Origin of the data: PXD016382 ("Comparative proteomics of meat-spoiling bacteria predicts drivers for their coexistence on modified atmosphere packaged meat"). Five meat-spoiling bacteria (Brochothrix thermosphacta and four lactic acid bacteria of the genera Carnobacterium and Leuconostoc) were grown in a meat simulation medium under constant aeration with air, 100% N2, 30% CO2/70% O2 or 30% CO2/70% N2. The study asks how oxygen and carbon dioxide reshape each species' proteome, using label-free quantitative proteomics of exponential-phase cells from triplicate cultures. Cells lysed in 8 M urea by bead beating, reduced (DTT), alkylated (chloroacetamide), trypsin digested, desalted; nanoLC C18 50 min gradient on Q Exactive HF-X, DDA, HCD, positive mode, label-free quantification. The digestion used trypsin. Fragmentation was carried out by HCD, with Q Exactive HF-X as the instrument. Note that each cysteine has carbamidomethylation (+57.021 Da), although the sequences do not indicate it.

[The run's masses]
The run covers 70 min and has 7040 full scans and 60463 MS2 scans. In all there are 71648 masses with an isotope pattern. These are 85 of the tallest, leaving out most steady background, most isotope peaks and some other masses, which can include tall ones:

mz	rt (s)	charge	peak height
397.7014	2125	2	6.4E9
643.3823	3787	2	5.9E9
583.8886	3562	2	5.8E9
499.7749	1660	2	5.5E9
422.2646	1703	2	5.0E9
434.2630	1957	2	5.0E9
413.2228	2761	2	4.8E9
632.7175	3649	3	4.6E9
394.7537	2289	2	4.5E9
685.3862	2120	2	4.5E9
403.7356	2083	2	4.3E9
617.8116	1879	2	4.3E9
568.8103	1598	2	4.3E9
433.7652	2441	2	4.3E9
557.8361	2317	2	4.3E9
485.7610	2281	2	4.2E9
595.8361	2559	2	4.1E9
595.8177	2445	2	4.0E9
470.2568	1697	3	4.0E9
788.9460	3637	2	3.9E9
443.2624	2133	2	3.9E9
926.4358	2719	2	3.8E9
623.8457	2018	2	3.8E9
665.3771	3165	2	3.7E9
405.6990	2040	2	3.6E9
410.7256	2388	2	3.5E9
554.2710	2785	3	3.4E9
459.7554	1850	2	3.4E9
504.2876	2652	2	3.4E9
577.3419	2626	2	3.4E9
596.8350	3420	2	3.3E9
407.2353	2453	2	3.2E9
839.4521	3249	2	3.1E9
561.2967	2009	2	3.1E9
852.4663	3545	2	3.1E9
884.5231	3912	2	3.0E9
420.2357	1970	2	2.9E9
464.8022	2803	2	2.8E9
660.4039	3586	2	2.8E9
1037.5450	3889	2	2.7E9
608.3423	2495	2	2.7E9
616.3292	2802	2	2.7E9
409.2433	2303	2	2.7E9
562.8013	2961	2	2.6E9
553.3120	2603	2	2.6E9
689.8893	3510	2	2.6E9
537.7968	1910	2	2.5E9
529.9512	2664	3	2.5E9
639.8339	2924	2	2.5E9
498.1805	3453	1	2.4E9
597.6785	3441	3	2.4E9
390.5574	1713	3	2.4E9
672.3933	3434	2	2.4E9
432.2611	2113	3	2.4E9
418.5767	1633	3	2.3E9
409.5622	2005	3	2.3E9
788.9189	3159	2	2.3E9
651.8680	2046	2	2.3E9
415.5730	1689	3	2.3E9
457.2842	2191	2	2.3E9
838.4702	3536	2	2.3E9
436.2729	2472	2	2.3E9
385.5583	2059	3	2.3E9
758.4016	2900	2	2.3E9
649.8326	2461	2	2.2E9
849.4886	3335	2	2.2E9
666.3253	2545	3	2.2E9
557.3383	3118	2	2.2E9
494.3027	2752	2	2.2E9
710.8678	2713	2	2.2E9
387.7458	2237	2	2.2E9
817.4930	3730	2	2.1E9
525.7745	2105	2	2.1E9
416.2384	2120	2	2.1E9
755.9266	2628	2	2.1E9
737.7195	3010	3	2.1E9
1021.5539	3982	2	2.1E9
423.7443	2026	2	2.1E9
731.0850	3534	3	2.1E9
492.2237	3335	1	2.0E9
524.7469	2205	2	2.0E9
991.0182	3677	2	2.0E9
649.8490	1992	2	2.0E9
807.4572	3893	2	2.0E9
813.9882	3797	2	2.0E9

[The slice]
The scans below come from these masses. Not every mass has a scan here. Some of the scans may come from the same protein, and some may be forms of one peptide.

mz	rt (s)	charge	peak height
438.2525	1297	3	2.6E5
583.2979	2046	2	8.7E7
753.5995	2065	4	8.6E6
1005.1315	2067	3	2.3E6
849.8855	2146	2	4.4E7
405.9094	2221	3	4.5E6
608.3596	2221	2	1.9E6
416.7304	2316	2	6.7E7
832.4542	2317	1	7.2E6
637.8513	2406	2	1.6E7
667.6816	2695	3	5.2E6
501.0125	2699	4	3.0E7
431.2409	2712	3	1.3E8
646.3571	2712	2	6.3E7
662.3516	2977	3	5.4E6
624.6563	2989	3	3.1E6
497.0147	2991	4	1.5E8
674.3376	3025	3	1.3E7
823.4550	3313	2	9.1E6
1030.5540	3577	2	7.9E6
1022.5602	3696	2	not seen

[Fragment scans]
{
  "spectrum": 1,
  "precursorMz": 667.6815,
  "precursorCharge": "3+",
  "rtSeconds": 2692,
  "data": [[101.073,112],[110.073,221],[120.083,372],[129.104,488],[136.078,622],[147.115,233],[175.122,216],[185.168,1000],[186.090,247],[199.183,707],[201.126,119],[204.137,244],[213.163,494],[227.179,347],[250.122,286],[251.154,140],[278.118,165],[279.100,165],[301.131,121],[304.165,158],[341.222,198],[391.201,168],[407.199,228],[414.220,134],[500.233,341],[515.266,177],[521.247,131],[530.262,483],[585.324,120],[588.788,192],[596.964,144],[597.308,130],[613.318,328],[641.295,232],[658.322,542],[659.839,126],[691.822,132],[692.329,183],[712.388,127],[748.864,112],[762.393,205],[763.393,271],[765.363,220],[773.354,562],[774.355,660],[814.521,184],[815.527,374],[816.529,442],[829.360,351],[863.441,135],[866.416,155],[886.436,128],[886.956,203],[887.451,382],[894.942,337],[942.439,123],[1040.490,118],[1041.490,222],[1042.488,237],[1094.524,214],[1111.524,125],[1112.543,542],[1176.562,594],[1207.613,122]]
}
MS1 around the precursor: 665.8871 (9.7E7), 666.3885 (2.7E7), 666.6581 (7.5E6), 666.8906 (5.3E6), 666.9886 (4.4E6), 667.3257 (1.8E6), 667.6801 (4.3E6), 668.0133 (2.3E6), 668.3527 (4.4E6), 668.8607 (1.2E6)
Best hit: IVAQYHIPHISTGDM[Oxidation]FR
Reliability: very likely
Source protein: Adenylate kinase (adk, A0A1D2KD15)
Ion assignments: 101.073: imm(Q), 110.073: imm(H), 120.083: imm(F), 136.078: imm(Y), 175.122: y1, 185.168: a2, 213.163: b2, 414.220: int YHI, 500.233: int AQYH, 588.788: y10²⁺, 596.964: y15³⁺, 712.388: b6, 765.363: y7-CH4SO, 829.360: y7, 886.436: y15-NH3²⁺, 894.942: y15²⁺, 1176.562: y10
Likely co-fragmented peptide: KGFAEASAYDAIDGAPEER (3+, m/z 666.32): 304.165: y2, 530.262: y4, 658.322: y6, 762.393: b8, 773.354: y7, 1040.490: b10, 1111.524: b11

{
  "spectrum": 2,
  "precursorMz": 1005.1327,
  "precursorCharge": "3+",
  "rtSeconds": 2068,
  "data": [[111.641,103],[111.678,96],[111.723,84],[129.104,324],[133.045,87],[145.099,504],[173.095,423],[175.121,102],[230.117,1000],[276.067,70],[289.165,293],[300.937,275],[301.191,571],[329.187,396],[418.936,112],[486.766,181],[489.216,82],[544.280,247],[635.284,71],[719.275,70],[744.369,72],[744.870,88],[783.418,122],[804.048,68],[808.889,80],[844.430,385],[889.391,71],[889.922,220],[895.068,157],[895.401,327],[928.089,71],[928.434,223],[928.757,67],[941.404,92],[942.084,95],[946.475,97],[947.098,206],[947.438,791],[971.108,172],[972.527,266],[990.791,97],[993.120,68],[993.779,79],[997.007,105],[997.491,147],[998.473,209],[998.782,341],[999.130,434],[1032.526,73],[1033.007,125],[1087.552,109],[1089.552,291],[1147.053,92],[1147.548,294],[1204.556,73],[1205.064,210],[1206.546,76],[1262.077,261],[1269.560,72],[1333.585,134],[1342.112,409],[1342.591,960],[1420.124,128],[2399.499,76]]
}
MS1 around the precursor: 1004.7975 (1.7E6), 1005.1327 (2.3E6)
Best hit: TAGVCDDDNATLYQREDDKPETVENR with an M+2 precursor
Reliability: near certain
Source protein: Adenylate kinase (adk, A0A1D2KD15)
Ion assignments: 133.045: imm(C(cam)), 145.099: a2, 173.095: b2, 175.121: y1, 230.117: b3, 276.067: int CD, 289.165: y2, 301.191: a4, 329.187: b4, 486.766: y8²⁺, 489.216: b5, 544.280: y9²⁺, 719.275: b7, 744.369: y12²⁺, 744.870: y12²⁺ isotope, 844.430: y7, 889.922: y14²⁺, 928.089: y23³⁺, 946.475: y15²⁺, 947.098: y24³⁺, 947.438: y24³⁺ isotope, 972.527: y8, 997.007: y16²⁺, 998.473: parent-H2O³⁺, 998.782: parent-NH3³⁺, 1032.526: y17²⁺, 1087.552: y9, 1089.552: y18²⁺, 1147.053: y19²⁺, 1147.548: y19²⁺ isotope, 1204.556: y20²⁺, 1205.064: y20²⁺ isotope, 1262.077: y21²⁺, 1333.585: y22-NH3²⁺, 1342.112: y22²⁺, 1420.124: y24²⁺

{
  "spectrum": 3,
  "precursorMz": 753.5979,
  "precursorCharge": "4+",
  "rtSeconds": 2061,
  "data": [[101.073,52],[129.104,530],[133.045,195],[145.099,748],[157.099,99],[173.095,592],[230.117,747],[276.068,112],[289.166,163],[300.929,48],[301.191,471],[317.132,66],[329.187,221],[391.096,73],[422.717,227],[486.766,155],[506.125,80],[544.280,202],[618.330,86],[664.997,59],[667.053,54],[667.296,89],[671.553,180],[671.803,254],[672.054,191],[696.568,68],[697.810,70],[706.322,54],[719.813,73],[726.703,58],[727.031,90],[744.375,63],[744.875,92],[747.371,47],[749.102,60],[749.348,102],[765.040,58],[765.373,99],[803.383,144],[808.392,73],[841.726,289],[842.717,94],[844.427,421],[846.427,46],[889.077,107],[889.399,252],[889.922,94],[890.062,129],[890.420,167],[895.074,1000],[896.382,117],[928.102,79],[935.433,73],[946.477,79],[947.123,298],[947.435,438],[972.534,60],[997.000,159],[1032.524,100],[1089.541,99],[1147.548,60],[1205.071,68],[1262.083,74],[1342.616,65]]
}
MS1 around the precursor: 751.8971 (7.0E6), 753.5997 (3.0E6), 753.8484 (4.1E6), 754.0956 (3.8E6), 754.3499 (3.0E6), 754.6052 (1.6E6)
Best hit: TAGVCDDDNATLYQREDDKPETVENR
Reliability: near certain
Source protein: Adenylate kinase (adk, A0A1D2KD15)
Ion assignments: 101.073: imm(Q), 129.104: int GV-CO, 133.045: imm(C(cam)), 145.099: a2, 157.099: int GV, 173.095: b2, 230.117: b3, 276.068: int CD, 289.166: y2, 301.191: a4, 317.132: int GVC, 329.187: b4, 391.096: int CDD, 422.717: y7²⁺, 486.766: y8²⁺, 506.125: int CDDD, 544.280: y9²⁺, 618.330: y5, 664.997: y16³⁺, 726.703: y18³⁺, 727.031: y18³⁺ isotope, 744.375: y12²⁺, 744.875: y12²⁺ isotope, 747.371: y6, 749.102: parent-H2O⁴⁺, 749.348: parent-NH3⁴⁺, 765.040: y19³⁺, 765.373: y19³⁺ isotope, 803.383: y20³⁺, 808.392: y13²⁺, 841.726: y21³⁺, 844.427: y7, 895.074: y22³⁺, 946.477: y15²⁺, 972.534: y8, 997.000: y16²⁺, 1032.524: y17²⁺, 1089.541: y18²⁺, 1262.083: y21²⁺

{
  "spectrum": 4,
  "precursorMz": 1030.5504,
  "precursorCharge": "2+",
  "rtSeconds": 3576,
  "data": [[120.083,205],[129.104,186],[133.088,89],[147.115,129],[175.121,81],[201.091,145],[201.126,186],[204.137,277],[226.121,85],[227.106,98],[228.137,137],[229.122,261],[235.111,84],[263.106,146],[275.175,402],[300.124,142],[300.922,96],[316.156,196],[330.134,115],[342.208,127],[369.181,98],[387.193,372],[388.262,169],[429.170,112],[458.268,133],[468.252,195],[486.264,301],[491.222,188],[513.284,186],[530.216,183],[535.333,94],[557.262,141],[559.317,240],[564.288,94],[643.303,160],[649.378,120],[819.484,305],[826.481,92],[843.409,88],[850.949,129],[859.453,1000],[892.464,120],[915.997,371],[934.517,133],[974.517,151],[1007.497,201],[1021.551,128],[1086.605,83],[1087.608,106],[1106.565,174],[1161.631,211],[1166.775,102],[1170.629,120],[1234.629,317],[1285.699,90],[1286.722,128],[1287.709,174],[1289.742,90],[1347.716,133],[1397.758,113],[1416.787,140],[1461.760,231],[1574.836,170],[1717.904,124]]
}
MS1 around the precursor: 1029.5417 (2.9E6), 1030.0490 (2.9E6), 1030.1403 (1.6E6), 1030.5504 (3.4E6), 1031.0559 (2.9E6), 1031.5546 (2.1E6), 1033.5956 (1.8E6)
Best hit: SLDAVINIQVDQSLLM[Oxidation]ER
Reliability: near certain
Source protein: Adenylate kinase (adk, A0A1D2KD15)
Ion assignments: 175.121: y1, 201.126: b2, 316.156: b3, 369.181: b4-H2O, 387.193: b4, 458.268: a5, 468.252: b5-H2O, 486.264: b5, 564.288: y4, 826.481: b8, 892.464: y7, 1007.497: y8, 1021.551: parent-H2O²⁺, 1106.565: y9, 1170.629: y10-CH4SO, 1234.629: y10, 1347.716: y11, 1397.758: y12-CH4SO, 1461.760: y12, 1574.836: y13

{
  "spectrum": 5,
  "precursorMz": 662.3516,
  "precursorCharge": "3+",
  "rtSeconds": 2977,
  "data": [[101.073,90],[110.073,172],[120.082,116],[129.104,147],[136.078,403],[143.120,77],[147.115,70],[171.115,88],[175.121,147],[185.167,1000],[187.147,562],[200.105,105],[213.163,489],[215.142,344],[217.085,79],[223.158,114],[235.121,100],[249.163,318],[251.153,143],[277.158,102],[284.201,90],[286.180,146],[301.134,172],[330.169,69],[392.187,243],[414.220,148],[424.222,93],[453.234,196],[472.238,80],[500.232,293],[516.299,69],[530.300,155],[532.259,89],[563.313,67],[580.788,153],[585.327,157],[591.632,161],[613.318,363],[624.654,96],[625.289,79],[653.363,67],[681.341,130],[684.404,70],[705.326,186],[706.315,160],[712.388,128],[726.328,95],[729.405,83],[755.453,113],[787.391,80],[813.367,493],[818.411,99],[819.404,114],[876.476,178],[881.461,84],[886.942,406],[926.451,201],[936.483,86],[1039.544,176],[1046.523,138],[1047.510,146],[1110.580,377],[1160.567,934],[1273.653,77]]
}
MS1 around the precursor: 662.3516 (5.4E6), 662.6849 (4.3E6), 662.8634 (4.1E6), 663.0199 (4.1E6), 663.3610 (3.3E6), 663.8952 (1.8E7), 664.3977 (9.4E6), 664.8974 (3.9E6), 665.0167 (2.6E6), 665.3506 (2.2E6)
Relative to scan 1, this peptide measures about 15.99 Da lighter. Shared peaks include that scan's b2, b6 and y1. Moved by the same mass, divided by the ion's charge: that scan's y7 to 813.367, y10 to 1160.567, y10²⁺ to 580.788, y15²⁺ to 886.942, y15³⁺ to 591.632.
Best hit: IVAQYHIPHISTGDMFR
Reliability: near certain
Source protein: Adenylate kinase (adk, A0A1D2KD15)
Ion assignments: 101.073: imm(Q), 110.073: imm(H), 120.082: imm(F), 136.078: imm(Y), 143.120: int VA-CO, 171.115: int VA, 175.121: y1, 185.167: a2, 200.105: int AQ, 213.163: b2, 223.158: int HI-CO, 235.121: int PH, 251.153: int HI, 284.201: b3, 301.134: int YH, 414.220: int YHI, 453.234: y3, 500.232: int AQYH, 530.300: b9²⁺, 532.259: y9²⁺, 580.788: y10²⁺, 591.632: y15³⁺, 624.654: y16³⁺, 625.289: y5, 712.388: b6, 726.328: y6, 787.391: y13²⁺, 813.367: y7, 886.942: y15²⁺, 926.451: y8, 936.483: y16²⁺, 1160.567: y10, 1273.653: y11

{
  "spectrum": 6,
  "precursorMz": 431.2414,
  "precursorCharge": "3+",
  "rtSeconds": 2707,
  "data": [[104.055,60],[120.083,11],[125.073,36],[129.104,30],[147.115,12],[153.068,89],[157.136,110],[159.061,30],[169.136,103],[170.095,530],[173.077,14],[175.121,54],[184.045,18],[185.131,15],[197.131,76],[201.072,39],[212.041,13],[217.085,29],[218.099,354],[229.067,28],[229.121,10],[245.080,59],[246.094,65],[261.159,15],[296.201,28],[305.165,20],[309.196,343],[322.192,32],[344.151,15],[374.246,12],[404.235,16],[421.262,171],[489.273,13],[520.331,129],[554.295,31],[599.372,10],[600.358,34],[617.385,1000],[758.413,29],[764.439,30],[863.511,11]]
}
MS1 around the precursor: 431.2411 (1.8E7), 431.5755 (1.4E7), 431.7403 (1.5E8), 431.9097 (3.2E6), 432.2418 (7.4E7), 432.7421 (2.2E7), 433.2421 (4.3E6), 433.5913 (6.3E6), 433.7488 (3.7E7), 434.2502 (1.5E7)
Best hit: AIDEVFKDINK
Reliability: very likely
Source protein: Adenylate kinase (adk, A0A1D2KD15)
Ion assignments: 120.083: imm(F), 129.104: y1-H2O, 147.115: y1, 157.136: a2, 185.131: b2, 261.159: y2, 374.246: y3, 489.273: y4, 554.295: y9²⁺, 764.439: y6, 863.511: y7

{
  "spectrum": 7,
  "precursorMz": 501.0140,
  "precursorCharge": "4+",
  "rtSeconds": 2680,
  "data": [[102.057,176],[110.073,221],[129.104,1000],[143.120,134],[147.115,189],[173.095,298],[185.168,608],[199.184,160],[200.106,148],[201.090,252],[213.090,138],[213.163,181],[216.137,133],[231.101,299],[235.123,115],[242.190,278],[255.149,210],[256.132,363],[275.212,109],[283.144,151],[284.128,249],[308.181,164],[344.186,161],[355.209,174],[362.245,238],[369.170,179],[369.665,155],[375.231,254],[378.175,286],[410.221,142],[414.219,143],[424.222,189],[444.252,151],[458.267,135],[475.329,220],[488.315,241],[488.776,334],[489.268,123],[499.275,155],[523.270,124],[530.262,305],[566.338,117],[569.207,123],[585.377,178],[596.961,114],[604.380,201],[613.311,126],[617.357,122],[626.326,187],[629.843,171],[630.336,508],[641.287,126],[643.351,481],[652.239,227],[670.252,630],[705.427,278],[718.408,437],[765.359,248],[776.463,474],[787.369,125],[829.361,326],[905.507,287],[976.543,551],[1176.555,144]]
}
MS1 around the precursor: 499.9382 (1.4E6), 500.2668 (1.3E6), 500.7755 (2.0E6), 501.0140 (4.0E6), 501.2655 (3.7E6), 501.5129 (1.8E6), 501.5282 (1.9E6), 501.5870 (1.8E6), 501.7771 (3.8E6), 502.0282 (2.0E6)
The same neutral mass as scan 1, in a different charge state and at about the same time. The peaks in common include that scan's b2, y7, y10 and y15³⁺.
Best hit: IVAQYHIPHISTGDM[Oxidation]FR
Reliability: toss-up
Source protein: Adenylate kinase (adk, A0A1D2KD15), if the peptide is right
Ion assignments: 110.073: imm(H), 185.168: a2, 213.163: b2, 596.961: y15³⁺, 829.361: y7, 1176.555: y10

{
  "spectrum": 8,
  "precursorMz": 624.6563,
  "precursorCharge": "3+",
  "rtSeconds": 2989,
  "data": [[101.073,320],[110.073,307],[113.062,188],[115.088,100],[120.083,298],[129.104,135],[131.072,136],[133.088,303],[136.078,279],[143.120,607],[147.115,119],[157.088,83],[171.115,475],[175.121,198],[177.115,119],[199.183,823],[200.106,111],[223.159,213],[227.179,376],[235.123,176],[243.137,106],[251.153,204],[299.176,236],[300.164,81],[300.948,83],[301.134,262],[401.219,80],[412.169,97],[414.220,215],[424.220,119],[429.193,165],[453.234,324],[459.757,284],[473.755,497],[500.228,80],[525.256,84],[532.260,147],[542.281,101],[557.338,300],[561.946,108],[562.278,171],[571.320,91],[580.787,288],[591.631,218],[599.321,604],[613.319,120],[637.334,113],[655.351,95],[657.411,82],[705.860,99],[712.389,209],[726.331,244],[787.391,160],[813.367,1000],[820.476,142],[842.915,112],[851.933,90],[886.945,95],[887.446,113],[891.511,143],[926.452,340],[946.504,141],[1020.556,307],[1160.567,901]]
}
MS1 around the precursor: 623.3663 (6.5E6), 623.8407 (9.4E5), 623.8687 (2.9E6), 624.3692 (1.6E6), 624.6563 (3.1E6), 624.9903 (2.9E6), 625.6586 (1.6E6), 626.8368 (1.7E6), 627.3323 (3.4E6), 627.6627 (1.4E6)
Compared with scan 5, this peptide measures about 113.09 Da lighter. Shared peaks include scan 5's y7, y8, y9²⁺, y10, y10²⁺, y13²⁺, y15²⁺ and y15³⁺. Shifted by that mass, divided by the ion's charge: scan 5's b3 to 171.115 (b2 here), b9²⁺ to 473.755 (b8²⁺ here).
Best hit: VAQYHIPHISTGDMFR
Reliability: near certain
Source protein: Adenylate kinase (adk, A0A1D2KD15)
Ion assignments: 101.073: imm(Q), 110.073: imm(H), 120.083: imm(F), 136.078: imm(Y), 143.120: a2, 171.115: b2, 175.121: y1, 200.106: int AQ, 223.159: int HI-CO, 235.123: int PH, 251.153: int HI, 299.176: b3, 301.134: int YH, 414.220: int YHI, 429.193: int QYH, 453.234: y3, 473.755: b8²⁺, 500.228: int AQYH, 532.260: y9²⁺, 542.281: int QYHI, 580.787: y10²⁺, 591.631: y15³⁺, 637.334: y11²⁺, 705.860: y12²⁺, 712.389: b6, 726.331: y6, 787.391: y13²⁺, 813.367: y7, 842.915: y14-NH3²⁺, 886.945: y15²⁺, 887.446: y15²⁺ isotope, 926.452: y8, 946.504: b8, 1160.567: y10

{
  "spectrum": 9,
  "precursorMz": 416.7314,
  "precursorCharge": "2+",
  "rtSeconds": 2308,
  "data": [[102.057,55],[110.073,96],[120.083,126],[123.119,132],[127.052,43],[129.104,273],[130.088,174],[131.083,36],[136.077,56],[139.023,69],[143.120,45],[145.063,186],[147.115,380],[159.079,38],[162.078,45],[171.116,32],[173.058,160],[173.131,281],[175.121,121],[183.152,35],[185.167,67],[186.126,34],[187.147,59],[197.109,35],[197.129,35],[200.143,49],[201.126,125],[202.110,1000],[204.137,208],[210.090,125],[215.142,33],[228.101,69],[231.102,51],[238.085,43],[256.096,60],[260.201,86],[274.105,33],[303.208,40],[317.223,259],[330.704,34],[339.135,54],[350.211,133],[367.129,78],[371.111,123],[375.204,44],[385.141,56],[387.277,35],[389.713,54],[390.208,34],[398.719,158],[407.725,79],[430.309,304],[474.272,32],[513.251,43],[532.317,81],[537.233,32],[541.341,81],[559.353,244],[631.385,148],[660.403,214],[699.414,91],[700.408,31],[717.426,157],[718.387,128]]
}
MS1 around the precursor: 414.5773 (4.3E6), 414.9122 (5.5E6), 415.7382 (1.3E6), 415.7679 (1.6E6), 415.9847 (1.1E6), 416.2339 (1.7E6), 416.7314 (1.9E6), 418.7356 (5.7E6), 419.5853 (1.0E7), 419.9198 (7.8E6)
Best hit: N[Deamidated]GTELGLK
Reliability: near certain
Source protein: Adenylate kinase (adk, A0A1D2KD15)
Ion assignments: 102.057: imm(E), 129.104: y1-H2O, 130.088: y1-NH3, 145.063: a2, 147.115: y1, 173.058: b2, 256.096: b3-H2O, 260.201: y2, 274.105: b3, 317.223: y3, 330.704: y6²⁺, 350.211: y7-H2O²⁺, 385.141: b4-H2O, 407.725: parent-H2O²⁺, 430.309: y4, 541.341: y5-H2O, 559.353: y5, 660.403: y6, 699.414: y7-H2O, 717.426: y7

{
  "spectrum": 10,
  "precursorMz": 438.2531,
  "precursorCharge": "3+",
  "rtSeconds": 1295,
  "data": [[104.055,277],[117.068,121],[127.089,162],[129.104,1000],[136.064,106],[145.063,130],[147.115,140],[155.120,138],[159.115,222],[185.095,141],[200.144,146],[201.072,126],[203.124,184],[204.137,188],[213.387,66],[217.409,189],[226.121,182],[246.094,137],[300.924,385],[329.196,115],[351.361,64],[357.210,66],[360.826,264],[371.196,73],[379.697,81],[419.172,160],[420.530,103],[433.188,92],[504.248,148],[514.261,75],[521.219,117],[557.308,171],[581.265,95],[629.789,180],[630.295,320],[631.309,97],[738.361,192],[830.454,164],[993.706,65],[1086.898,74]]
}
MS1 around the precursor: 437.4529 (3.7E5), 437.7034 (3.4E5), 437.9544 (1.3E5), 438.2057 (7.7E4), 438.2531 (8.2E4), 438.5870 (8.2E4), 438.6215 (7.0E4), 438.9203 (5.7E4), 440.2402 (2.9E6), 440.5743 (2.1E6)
Best hit: no reliable match

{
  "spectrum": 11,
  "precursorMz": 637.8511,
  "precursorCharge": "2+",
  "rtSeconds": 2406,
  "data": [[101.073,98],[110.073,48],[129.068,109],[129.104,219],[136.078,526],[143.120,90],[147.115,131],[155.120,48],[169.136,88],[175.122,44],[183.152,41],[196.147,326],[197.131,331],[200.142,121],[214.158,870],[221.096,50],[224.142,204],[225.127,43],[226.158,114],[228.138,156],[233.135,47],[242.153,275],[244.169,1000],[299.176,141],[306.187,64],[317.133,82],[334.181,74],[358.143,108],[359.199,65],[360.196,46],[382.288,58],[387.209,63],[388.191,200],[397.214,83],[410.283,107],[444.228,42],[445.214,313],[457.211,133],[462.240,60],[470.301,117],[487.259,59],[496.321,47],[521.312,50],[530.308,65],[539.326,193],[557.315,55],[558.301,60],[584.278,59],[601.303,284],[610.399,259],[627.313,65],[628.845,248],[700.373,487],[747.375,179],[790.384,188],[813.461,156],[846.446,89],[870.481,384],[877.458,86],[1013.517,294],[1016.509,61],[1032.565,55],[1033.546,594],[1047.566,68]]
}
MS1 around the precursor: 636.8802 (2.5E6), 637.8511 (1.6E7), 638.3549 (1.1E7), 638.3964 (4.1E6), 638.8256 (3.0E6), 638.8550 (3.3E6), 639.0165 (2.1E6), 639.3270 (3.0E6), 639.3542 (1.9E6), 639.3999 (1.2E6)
Best hit: QIYGIVNQDPK
Reliability: near certain
Source protein: 5-bromo-4-chloroindolyl phosphate hydrolysis protein (BTBSAS_110110, A0A291BZH7)
Ion assignments: 101.073: a1, 129.104: y1-H2O, 136.078: imm(Y), 147.115: y1, 214.158: a2, 221.096: int YG, 224.142: b2-H2O, 225.127: b2-NH3, 226.158: y2-H2O, 242.153: b2, 244.169: y2, 334.181: int IYG, 358.143: int NQD, 359.199: y3, 387.209: b3-H2O, 388.191: b3-NH3, 444.228: b4-H2O, 445.214: b4-NH3, 457.211: int VNQD, 462.240: b4, 487.259: y4, 557.315: b5-H2O, 558.301: b5-NH3, 584.278: y5-NH3, 601.303: y5, 628.845: parent-H2O²⁺, 700.373: y6, 813.461: y7, 870.481: y8, 1013.517: b9-H2O, 1033.546: y9

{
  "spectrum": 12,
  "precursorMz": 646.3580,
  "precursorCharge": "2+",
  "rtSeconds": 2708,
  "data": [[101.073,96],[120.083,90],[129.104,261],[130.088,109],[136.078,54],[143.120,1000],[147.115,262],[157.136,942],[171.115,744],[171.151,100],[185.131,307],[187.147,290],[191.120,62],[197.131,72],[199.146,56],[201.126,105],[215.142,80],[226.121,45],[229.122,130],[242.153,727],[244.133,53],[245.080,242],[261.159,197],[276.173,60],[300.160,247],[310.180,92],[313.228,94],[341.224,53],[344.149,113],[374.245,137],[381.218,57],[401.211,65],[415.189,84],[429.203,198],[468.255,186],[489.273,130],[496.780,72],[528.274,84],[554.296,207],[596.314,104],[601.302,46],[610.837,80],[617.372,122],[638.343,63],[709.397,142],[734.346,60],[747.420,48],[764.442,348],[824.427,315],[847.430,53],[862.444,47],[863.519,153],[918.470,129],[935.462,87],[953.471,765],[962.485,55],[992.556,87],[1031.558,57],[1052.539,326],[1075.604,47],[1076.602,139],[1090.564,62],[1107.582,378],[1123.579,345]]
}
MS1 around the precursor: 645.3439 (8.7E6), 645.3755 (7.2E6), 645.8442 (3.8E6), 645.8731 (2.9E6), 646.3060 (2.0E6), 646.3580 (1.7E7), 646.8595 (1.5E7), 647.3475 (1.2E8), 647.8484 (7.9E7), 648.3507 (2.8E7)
The same neutral mass as scan 6, in a different charge state and at about the same time. The peaks in common include scan 6's b2, y1, y2, y3, y4, y6, y7 and y9²⁺.
Best hit: AIDEVFKDINK
Reliability: near certain
Source protein: Adenylate kinase (adk, A0A1D2KD15)
Ion assignments: 120.083: imm(F), 129.104: y1-H2O, 130.088: y1-NH3, 147.115: y1, 157.136: a2, 185.131: b2, 244.133: y2-NH3, 261.159: y2, 300.160: b3, 344.149: int DEV, 374.245: y3, 401.211: a4, 429.203: b4, 489.273: y4, 496.780: y8²⁺, 528.274: b5, 554.296: y9²⁺, 610.837: y10²⁺, 617.372: y5, 747.420: y6-NH3, 764.442: y6, 863.519: y7, 918.470: b8, 992.556: y8, 1031.558: b9, 1090.564: y9-NH3, 1107.582: y9
Likely co-fragmented peptide: GIAVEDLQSAYK (2+, m/z 647.35): 171.115: b2, 242.153: b3, 310.180: y2, 341.224: b4, 381.218: y3, 468.255: y4, 596.314: y5, 709.397: y6, 824.427: y7, 953.471: y8, 1052.539: y9, 1123.579: y10

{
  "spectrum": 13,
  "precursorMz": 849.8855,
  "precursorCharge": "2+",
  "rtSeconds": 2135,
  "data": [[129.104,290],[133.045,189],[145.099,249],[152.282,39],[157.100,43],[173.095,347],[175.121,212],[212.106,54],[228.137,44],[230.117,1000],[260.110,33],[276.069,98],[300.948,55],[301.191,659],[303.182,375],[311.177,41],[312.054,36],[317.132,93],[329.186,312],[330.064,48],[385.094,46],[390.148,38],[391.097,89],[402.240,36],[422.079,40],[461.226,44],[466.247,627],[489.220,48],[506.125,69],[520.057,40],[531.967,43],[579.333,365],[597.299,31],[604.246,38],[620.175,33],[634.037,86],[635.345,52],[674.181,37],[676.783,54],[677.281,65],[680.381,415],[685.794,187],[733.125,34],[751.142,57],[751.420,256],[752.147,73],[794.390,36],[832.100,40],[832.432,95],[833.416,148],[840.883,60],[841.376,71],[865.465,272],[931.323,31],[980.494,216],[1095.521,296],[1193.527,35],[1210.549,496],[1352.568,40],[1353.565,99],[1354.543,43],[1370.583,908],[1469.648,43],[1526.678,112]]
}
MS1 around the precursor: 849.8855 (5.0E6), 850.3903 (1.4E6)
Compared with scan 3, this peptide measures about 1312.61 Da lighter. Shared peaks include that scan's b2, b3 and b4.
Best hit: TAGVCDDDNATLYQR
Reliability: near certain
Source protein: Adenylate kinase (adk, A0A1D2KD15)
Ion assignments: 129.104: int GV-CO, 133.045: imm(C(cam)), 145.099: a2, 157.100: int GV, 173.095: b2, 175.121: y1, 212.106: b3-H2O, 228.137: int AGV, 230.117: b3, 260.110: int VC, 276.069: int CD, 301.191: a4, 303.182: y2, 311.177: b4-H2O, 317.132: int GVC, 329.186: b4, 391.097: int CDD, 461.226: a5, 466.247: y3, 489.220: b5, 506.125: int CDDD, 579.333: y4, 604.246: b6, 676.783: y11-H2O²⁺, 677.281: y11-NH3²⁺, 680.381: y5, 685.794: y11²⁺, 751.420: y6, 840.883: parent-H2O²⁺, 841.376: parent-NH3²⁺, 865.465: y7, 931.323: b9-NH3, 980.494: y8, 1095.521: y9, 1193.527: y10-NH3, 1210.549: y10, 1352.568: y11-H2O, 1353.565: y11-NH3, 1370.583: y11, 1469.648: y12, 1526.678: y13

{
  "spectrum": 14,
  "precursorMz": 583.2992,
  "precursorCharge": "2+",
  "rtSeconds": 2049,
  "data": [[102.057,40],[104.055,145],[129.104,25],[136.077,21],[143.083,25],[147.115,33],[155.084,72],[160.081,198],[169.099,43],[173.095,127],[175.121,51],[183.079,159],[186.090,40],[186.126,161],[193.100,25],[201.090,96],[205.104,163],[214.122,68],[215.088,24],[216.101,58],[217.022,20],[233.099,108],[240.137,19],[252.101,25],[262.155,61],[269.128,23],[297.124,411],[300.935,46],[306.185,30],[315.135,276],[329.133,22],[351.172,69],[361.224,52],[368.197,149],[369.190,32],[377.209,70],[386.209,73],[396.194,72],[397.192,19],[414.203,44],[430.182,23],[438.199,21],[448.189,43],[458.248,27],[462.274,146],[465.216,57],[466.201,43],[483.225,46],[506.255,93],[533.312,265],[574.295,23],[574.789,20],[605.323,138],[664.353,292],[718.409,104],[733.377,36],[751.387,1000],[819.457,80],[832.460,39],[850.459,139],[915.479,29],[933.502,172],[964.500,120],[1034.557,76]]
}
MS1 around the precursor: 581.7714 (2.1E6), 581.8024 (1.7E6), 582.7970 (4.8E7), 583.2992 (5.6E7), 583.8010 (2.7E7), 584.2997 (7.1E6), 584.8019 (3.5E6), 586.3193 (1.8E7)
Best hit: MTNTLVETEK
Reliability: near certain
Source protein: 5-bromo-4-chloroindolyl phosphate hydrolysis protein (BTBSAS_110110, A0A291BZH7)
Ion assignments: 102.057: imm(E), 104.055: imm(M), 129.104: y1-H2O, 147.115: y1, 205.104: a2, 215.088: b2-H2O, 233.099: b2, 329.133: b3-H2O, 377.209: y3, 430.182: b4-H2O, 448.189: b4, 458.248: y8-H2O²⁺, 506.255: y4, 574.295: parent-H2O²⁺, 574.789: parent-NH3²⁺, 605.323: y5, 718.409: y6, 819.457: y7, 933.502: y8, 1034.557: y9

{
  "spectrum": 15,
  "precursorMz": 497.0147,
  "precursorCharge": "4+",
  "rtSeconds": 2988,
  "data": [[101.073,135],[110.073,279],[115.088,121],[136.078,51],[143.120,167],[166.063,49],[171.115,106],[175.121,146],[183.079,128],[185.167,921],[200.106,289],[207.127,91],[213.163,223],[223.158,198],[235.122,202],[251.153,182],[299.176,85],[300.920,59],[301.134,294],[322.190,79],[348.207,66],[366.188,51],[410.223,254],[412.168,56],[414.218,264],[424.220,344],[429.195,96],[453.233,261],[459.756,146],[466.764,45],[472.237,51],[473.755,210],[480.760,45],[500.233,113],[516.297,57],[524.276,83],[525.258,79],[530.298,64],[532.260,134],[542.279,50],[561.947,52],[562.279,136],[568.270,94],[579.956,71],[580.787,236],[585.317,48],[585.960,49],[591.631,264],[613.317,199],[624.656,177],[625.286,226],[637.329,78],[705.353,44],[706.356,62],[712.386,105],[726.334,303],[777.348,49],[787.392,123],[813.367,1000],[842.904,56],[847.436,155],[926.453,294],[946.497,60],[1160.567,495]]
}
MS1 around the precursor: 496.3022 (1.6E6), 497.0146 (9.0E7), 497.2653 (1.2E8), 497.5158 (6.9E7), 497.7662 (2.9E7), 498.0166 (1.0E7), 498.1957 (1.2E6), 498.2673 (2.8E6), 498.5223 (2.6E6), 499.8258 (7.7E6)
The same neutral mass as scan 5, at another charge and at about the same time. Recurring here: that scan's y7, y8, y9²⁺, y10, y10²⁺, y13²⁺, y15³⁺ and y16³⁺.
Best hit: IVAQYHIPHISTGDMFR
Reliability: near certain
Source protein: Adenylate kinase (adk, A0A1D2KD15)
Ion assignments: 101.073: imm(Q), 110.073: imm(H), 136.078: imm(Y), 143.120: int VA-CO, 171.115: int VA, 175.121: y1, 185.167: a2, 200.106: int AQ, 207.127: int PH-CO, 213.163: b2, 223.158: int HI-CO, 235.122: int PH, 251.153: int HI, 299.176: int VAQ, 301.134: int YH, 322.190: y2, 348.207: int HIP, 414.218: int YHI, 429.195: int QYH, 453.233: y3, 500.233: int AQYH, 530.298: b9²⁺, 532.260: y9²⁺, 542.279: int QYHI, 580.787: y10²⁺, 591.631: y15³⁺, 624.656: y16³⁺, 625.286: y5, 637.329: y11²⁺, 712.386: b6, 726.334: y6, 787.392: y13²⁺, 813.367: y7, 842.904: y14-NH3²⁺, 926.453: y8, 1160.567: y10

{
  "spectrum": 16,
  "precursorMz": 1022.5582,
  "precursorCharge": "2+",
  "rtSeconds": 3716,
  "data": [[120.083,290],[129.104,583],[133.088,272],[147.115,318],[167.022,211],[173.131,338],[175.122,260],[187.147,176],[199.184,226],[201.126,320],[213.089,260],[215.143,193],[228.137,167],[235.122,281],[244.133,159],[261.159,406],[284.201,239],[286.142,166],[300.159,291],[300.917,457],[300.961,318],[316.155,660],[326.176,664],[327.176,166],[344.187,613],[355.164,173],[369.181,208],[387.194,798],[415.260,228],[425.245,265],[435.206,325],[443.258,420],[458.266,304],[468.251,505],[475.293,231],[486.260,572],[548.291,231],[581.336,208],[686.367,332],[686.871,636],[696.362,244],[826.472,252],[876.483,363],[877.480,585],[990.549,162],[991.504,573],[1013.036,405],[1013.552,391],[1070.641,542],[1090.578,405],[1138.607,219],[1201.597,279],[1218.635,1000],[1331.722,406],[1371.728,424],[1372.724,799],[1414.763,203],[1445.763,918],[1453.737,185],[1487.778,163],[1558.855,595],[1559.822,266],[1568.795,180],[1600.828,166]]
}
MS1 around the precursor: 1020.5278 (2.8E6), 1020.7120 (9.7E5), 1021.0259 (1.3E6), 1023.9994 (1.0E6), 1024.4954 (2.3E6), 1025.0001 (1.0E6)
Against scan 4, the neutral mass is about 15.98 Da lighter. Shared peaks include scan 4's b2, b3, b4, b5, b8 and y1. Shifted by that mass: scan 4's y4 to 548.291, y7 to 876.483, y8 to 991.504, y9 to 1090.578, y10 to 1218.635.
Best hit: SLDAVINIQVDQSLLMER
Reliability: near certain
Source protein: Adenylate kinase (adk, A0A1D2KD15)
Ion assignments: 173.131: a2, 175.122: y1, 201.126: b2, 284.201: int AVI, 286.142: int DAV, 300.159: int LDA, 316.155: b3, 369.181: b4-H2O, 387.194: b4, 435.206: y3, 458.266: a5, 468.251: b5-H2O, 486.260: b5, 548.291: y4, 581.336: b6-H2O, 696.362: b7-NH3, 826.472: b8, 876.483: y7, 991.504: y8, 1013.552: parent-H2O²⁺, 1090.578: y9, 1201.597: y10-NH3, 1218.635: y10, 1331.722: y11, 1445.763: y12, 1558.855: y13
Likely co-fragmented peptide: ETLVLDPHFMEAALTLNK (2+, m/z 1021.55): 147.115: y1, 261.159: y2, 344.187: b3, 443.258: b4, 475.293: y4, 990.549: y9, 1371.728: y12

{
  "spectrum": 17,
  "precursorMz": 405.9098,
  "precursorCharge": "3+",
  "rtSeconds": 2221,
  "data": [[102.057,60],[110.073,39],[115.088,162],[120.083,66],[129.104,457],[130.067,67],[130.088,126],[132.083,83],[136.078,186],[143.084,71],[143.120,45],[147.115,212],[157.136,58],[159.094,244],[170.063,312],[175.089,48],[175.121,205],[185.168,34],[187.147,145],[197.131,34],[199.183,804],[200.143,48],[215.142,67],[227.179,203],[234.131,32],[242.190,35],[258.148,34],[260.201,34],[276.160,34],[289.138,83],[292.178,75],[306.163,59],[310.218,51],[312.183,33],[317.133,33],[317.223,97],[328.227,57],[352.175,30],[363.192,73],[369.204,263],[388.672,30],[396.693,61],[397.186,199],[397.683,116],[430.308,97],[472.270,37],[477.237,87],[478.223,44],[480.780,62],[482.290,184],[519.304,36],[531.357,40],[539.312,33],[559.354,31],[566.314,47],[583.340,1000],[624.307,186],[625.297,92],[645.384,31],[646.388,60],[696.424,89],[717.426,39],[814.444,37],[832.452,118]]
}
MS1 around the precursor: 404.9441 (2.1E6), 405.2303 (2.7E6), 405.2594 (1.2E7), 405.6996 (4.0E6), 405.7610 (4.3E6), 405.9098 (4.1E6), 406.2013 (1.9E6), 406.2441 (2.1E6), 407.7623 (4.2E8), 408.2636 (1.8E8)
Relative to scan 9, this peptide measures about 383.26 Da heavier. Recurring here: scan 9's y1, y2, y3, y4, y5 and y7.
Best hit: AAIKN[Deamidated]GTELGLK
Reliability: very likely
Source protein: Adenylate kinase (adk, A0A1D2KD15)
Ion assignments: 102.057: imm(E), 115.088: a2, 129.104: y1-H2O, 130.088: y1-NH3, 143.084: b2, 147.115: y1, 242.190: y2-H2O, 260.201: y2, 317.223: y3, 430.308: y4, 472.270: y9-NH3²⁺, 480.780: y9²⁺, 559.354: y5, 717.426: y7, 814.444: y8-H2O, 832.452: y8

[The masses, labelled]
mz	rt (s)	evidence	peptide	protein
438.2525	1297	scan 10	unassigned	-
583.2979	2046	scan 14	MTNTLVETEK	5-bromo-4-chloroindolyl phosphate hydrolysis protein (A0A291BZH7)
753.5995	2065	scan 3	TAGVCDDDNATLYQREDDKPETVENR	adk
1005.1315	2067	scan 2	TAGVCDDDNATLYQREDDKPETVENR with an M+2 precursor	adk
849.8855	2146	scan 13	TAGVCDDDNATLYQR	adk
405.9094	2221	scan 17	AAIKN[Deamidated]GTELGLK	adk
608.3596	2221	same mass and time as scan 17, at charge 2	AAIKN[Deamidated]GTELGLK	adk
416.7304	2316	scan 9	N[Deamidated]GTELGLK	adk
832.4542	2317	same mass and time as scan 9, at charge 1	N[Deamidated]GTELGLK	adk
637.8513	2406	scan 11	QIYGIVNQDPK	5-bromo-4-chloroindolyl phosphate hydrolysis protein (A0A291BZH7)
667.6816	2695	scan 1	IVAQYHIPHISTGDM[Oxidation]FR	adk
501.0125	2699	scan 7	IVAQYHIPHISTGDM[Oxidation]FR (uncertain)	adk, if the peptide is right
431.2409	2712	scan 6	AIDEVFKDINK	adk
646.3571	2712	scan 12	AIDEVFKDINK	adk
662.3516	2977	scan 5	IVAQYHIPHISTGDMFR	adk
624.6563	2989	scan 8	VAQYHIPHISTGDMFR	adk
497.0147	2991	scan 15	IVAQYHIPHISTGDMFR	adk
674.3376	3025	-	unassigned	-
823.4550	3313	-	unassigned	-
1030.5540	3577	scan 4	SLDAVINIQVDQSLLM[Oxidation]ER	adk
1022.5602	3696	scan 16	SLDAVINIQVDQSLLMER	adk

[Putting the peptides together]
- Scans 1, 2, 3, 4, 5, 6, 8, 9, 12, 13, 15, 16 and 17: 8 peptides of Adenylate kinase (adk, A0A1D2KD15). These scans cover residues 20-48, 106-123, 146-171 and 200-210 of its 214 residues. Scan 7 may belong here too.
- Scans 11 and 14: 2 peptides of 5-bromo-4-chloroindolyl phosphate hydrolysis protein (BTBSAS_110110, A0A291BZH7). These scans cover residues 112-122 and 158-167 of its 209 residues.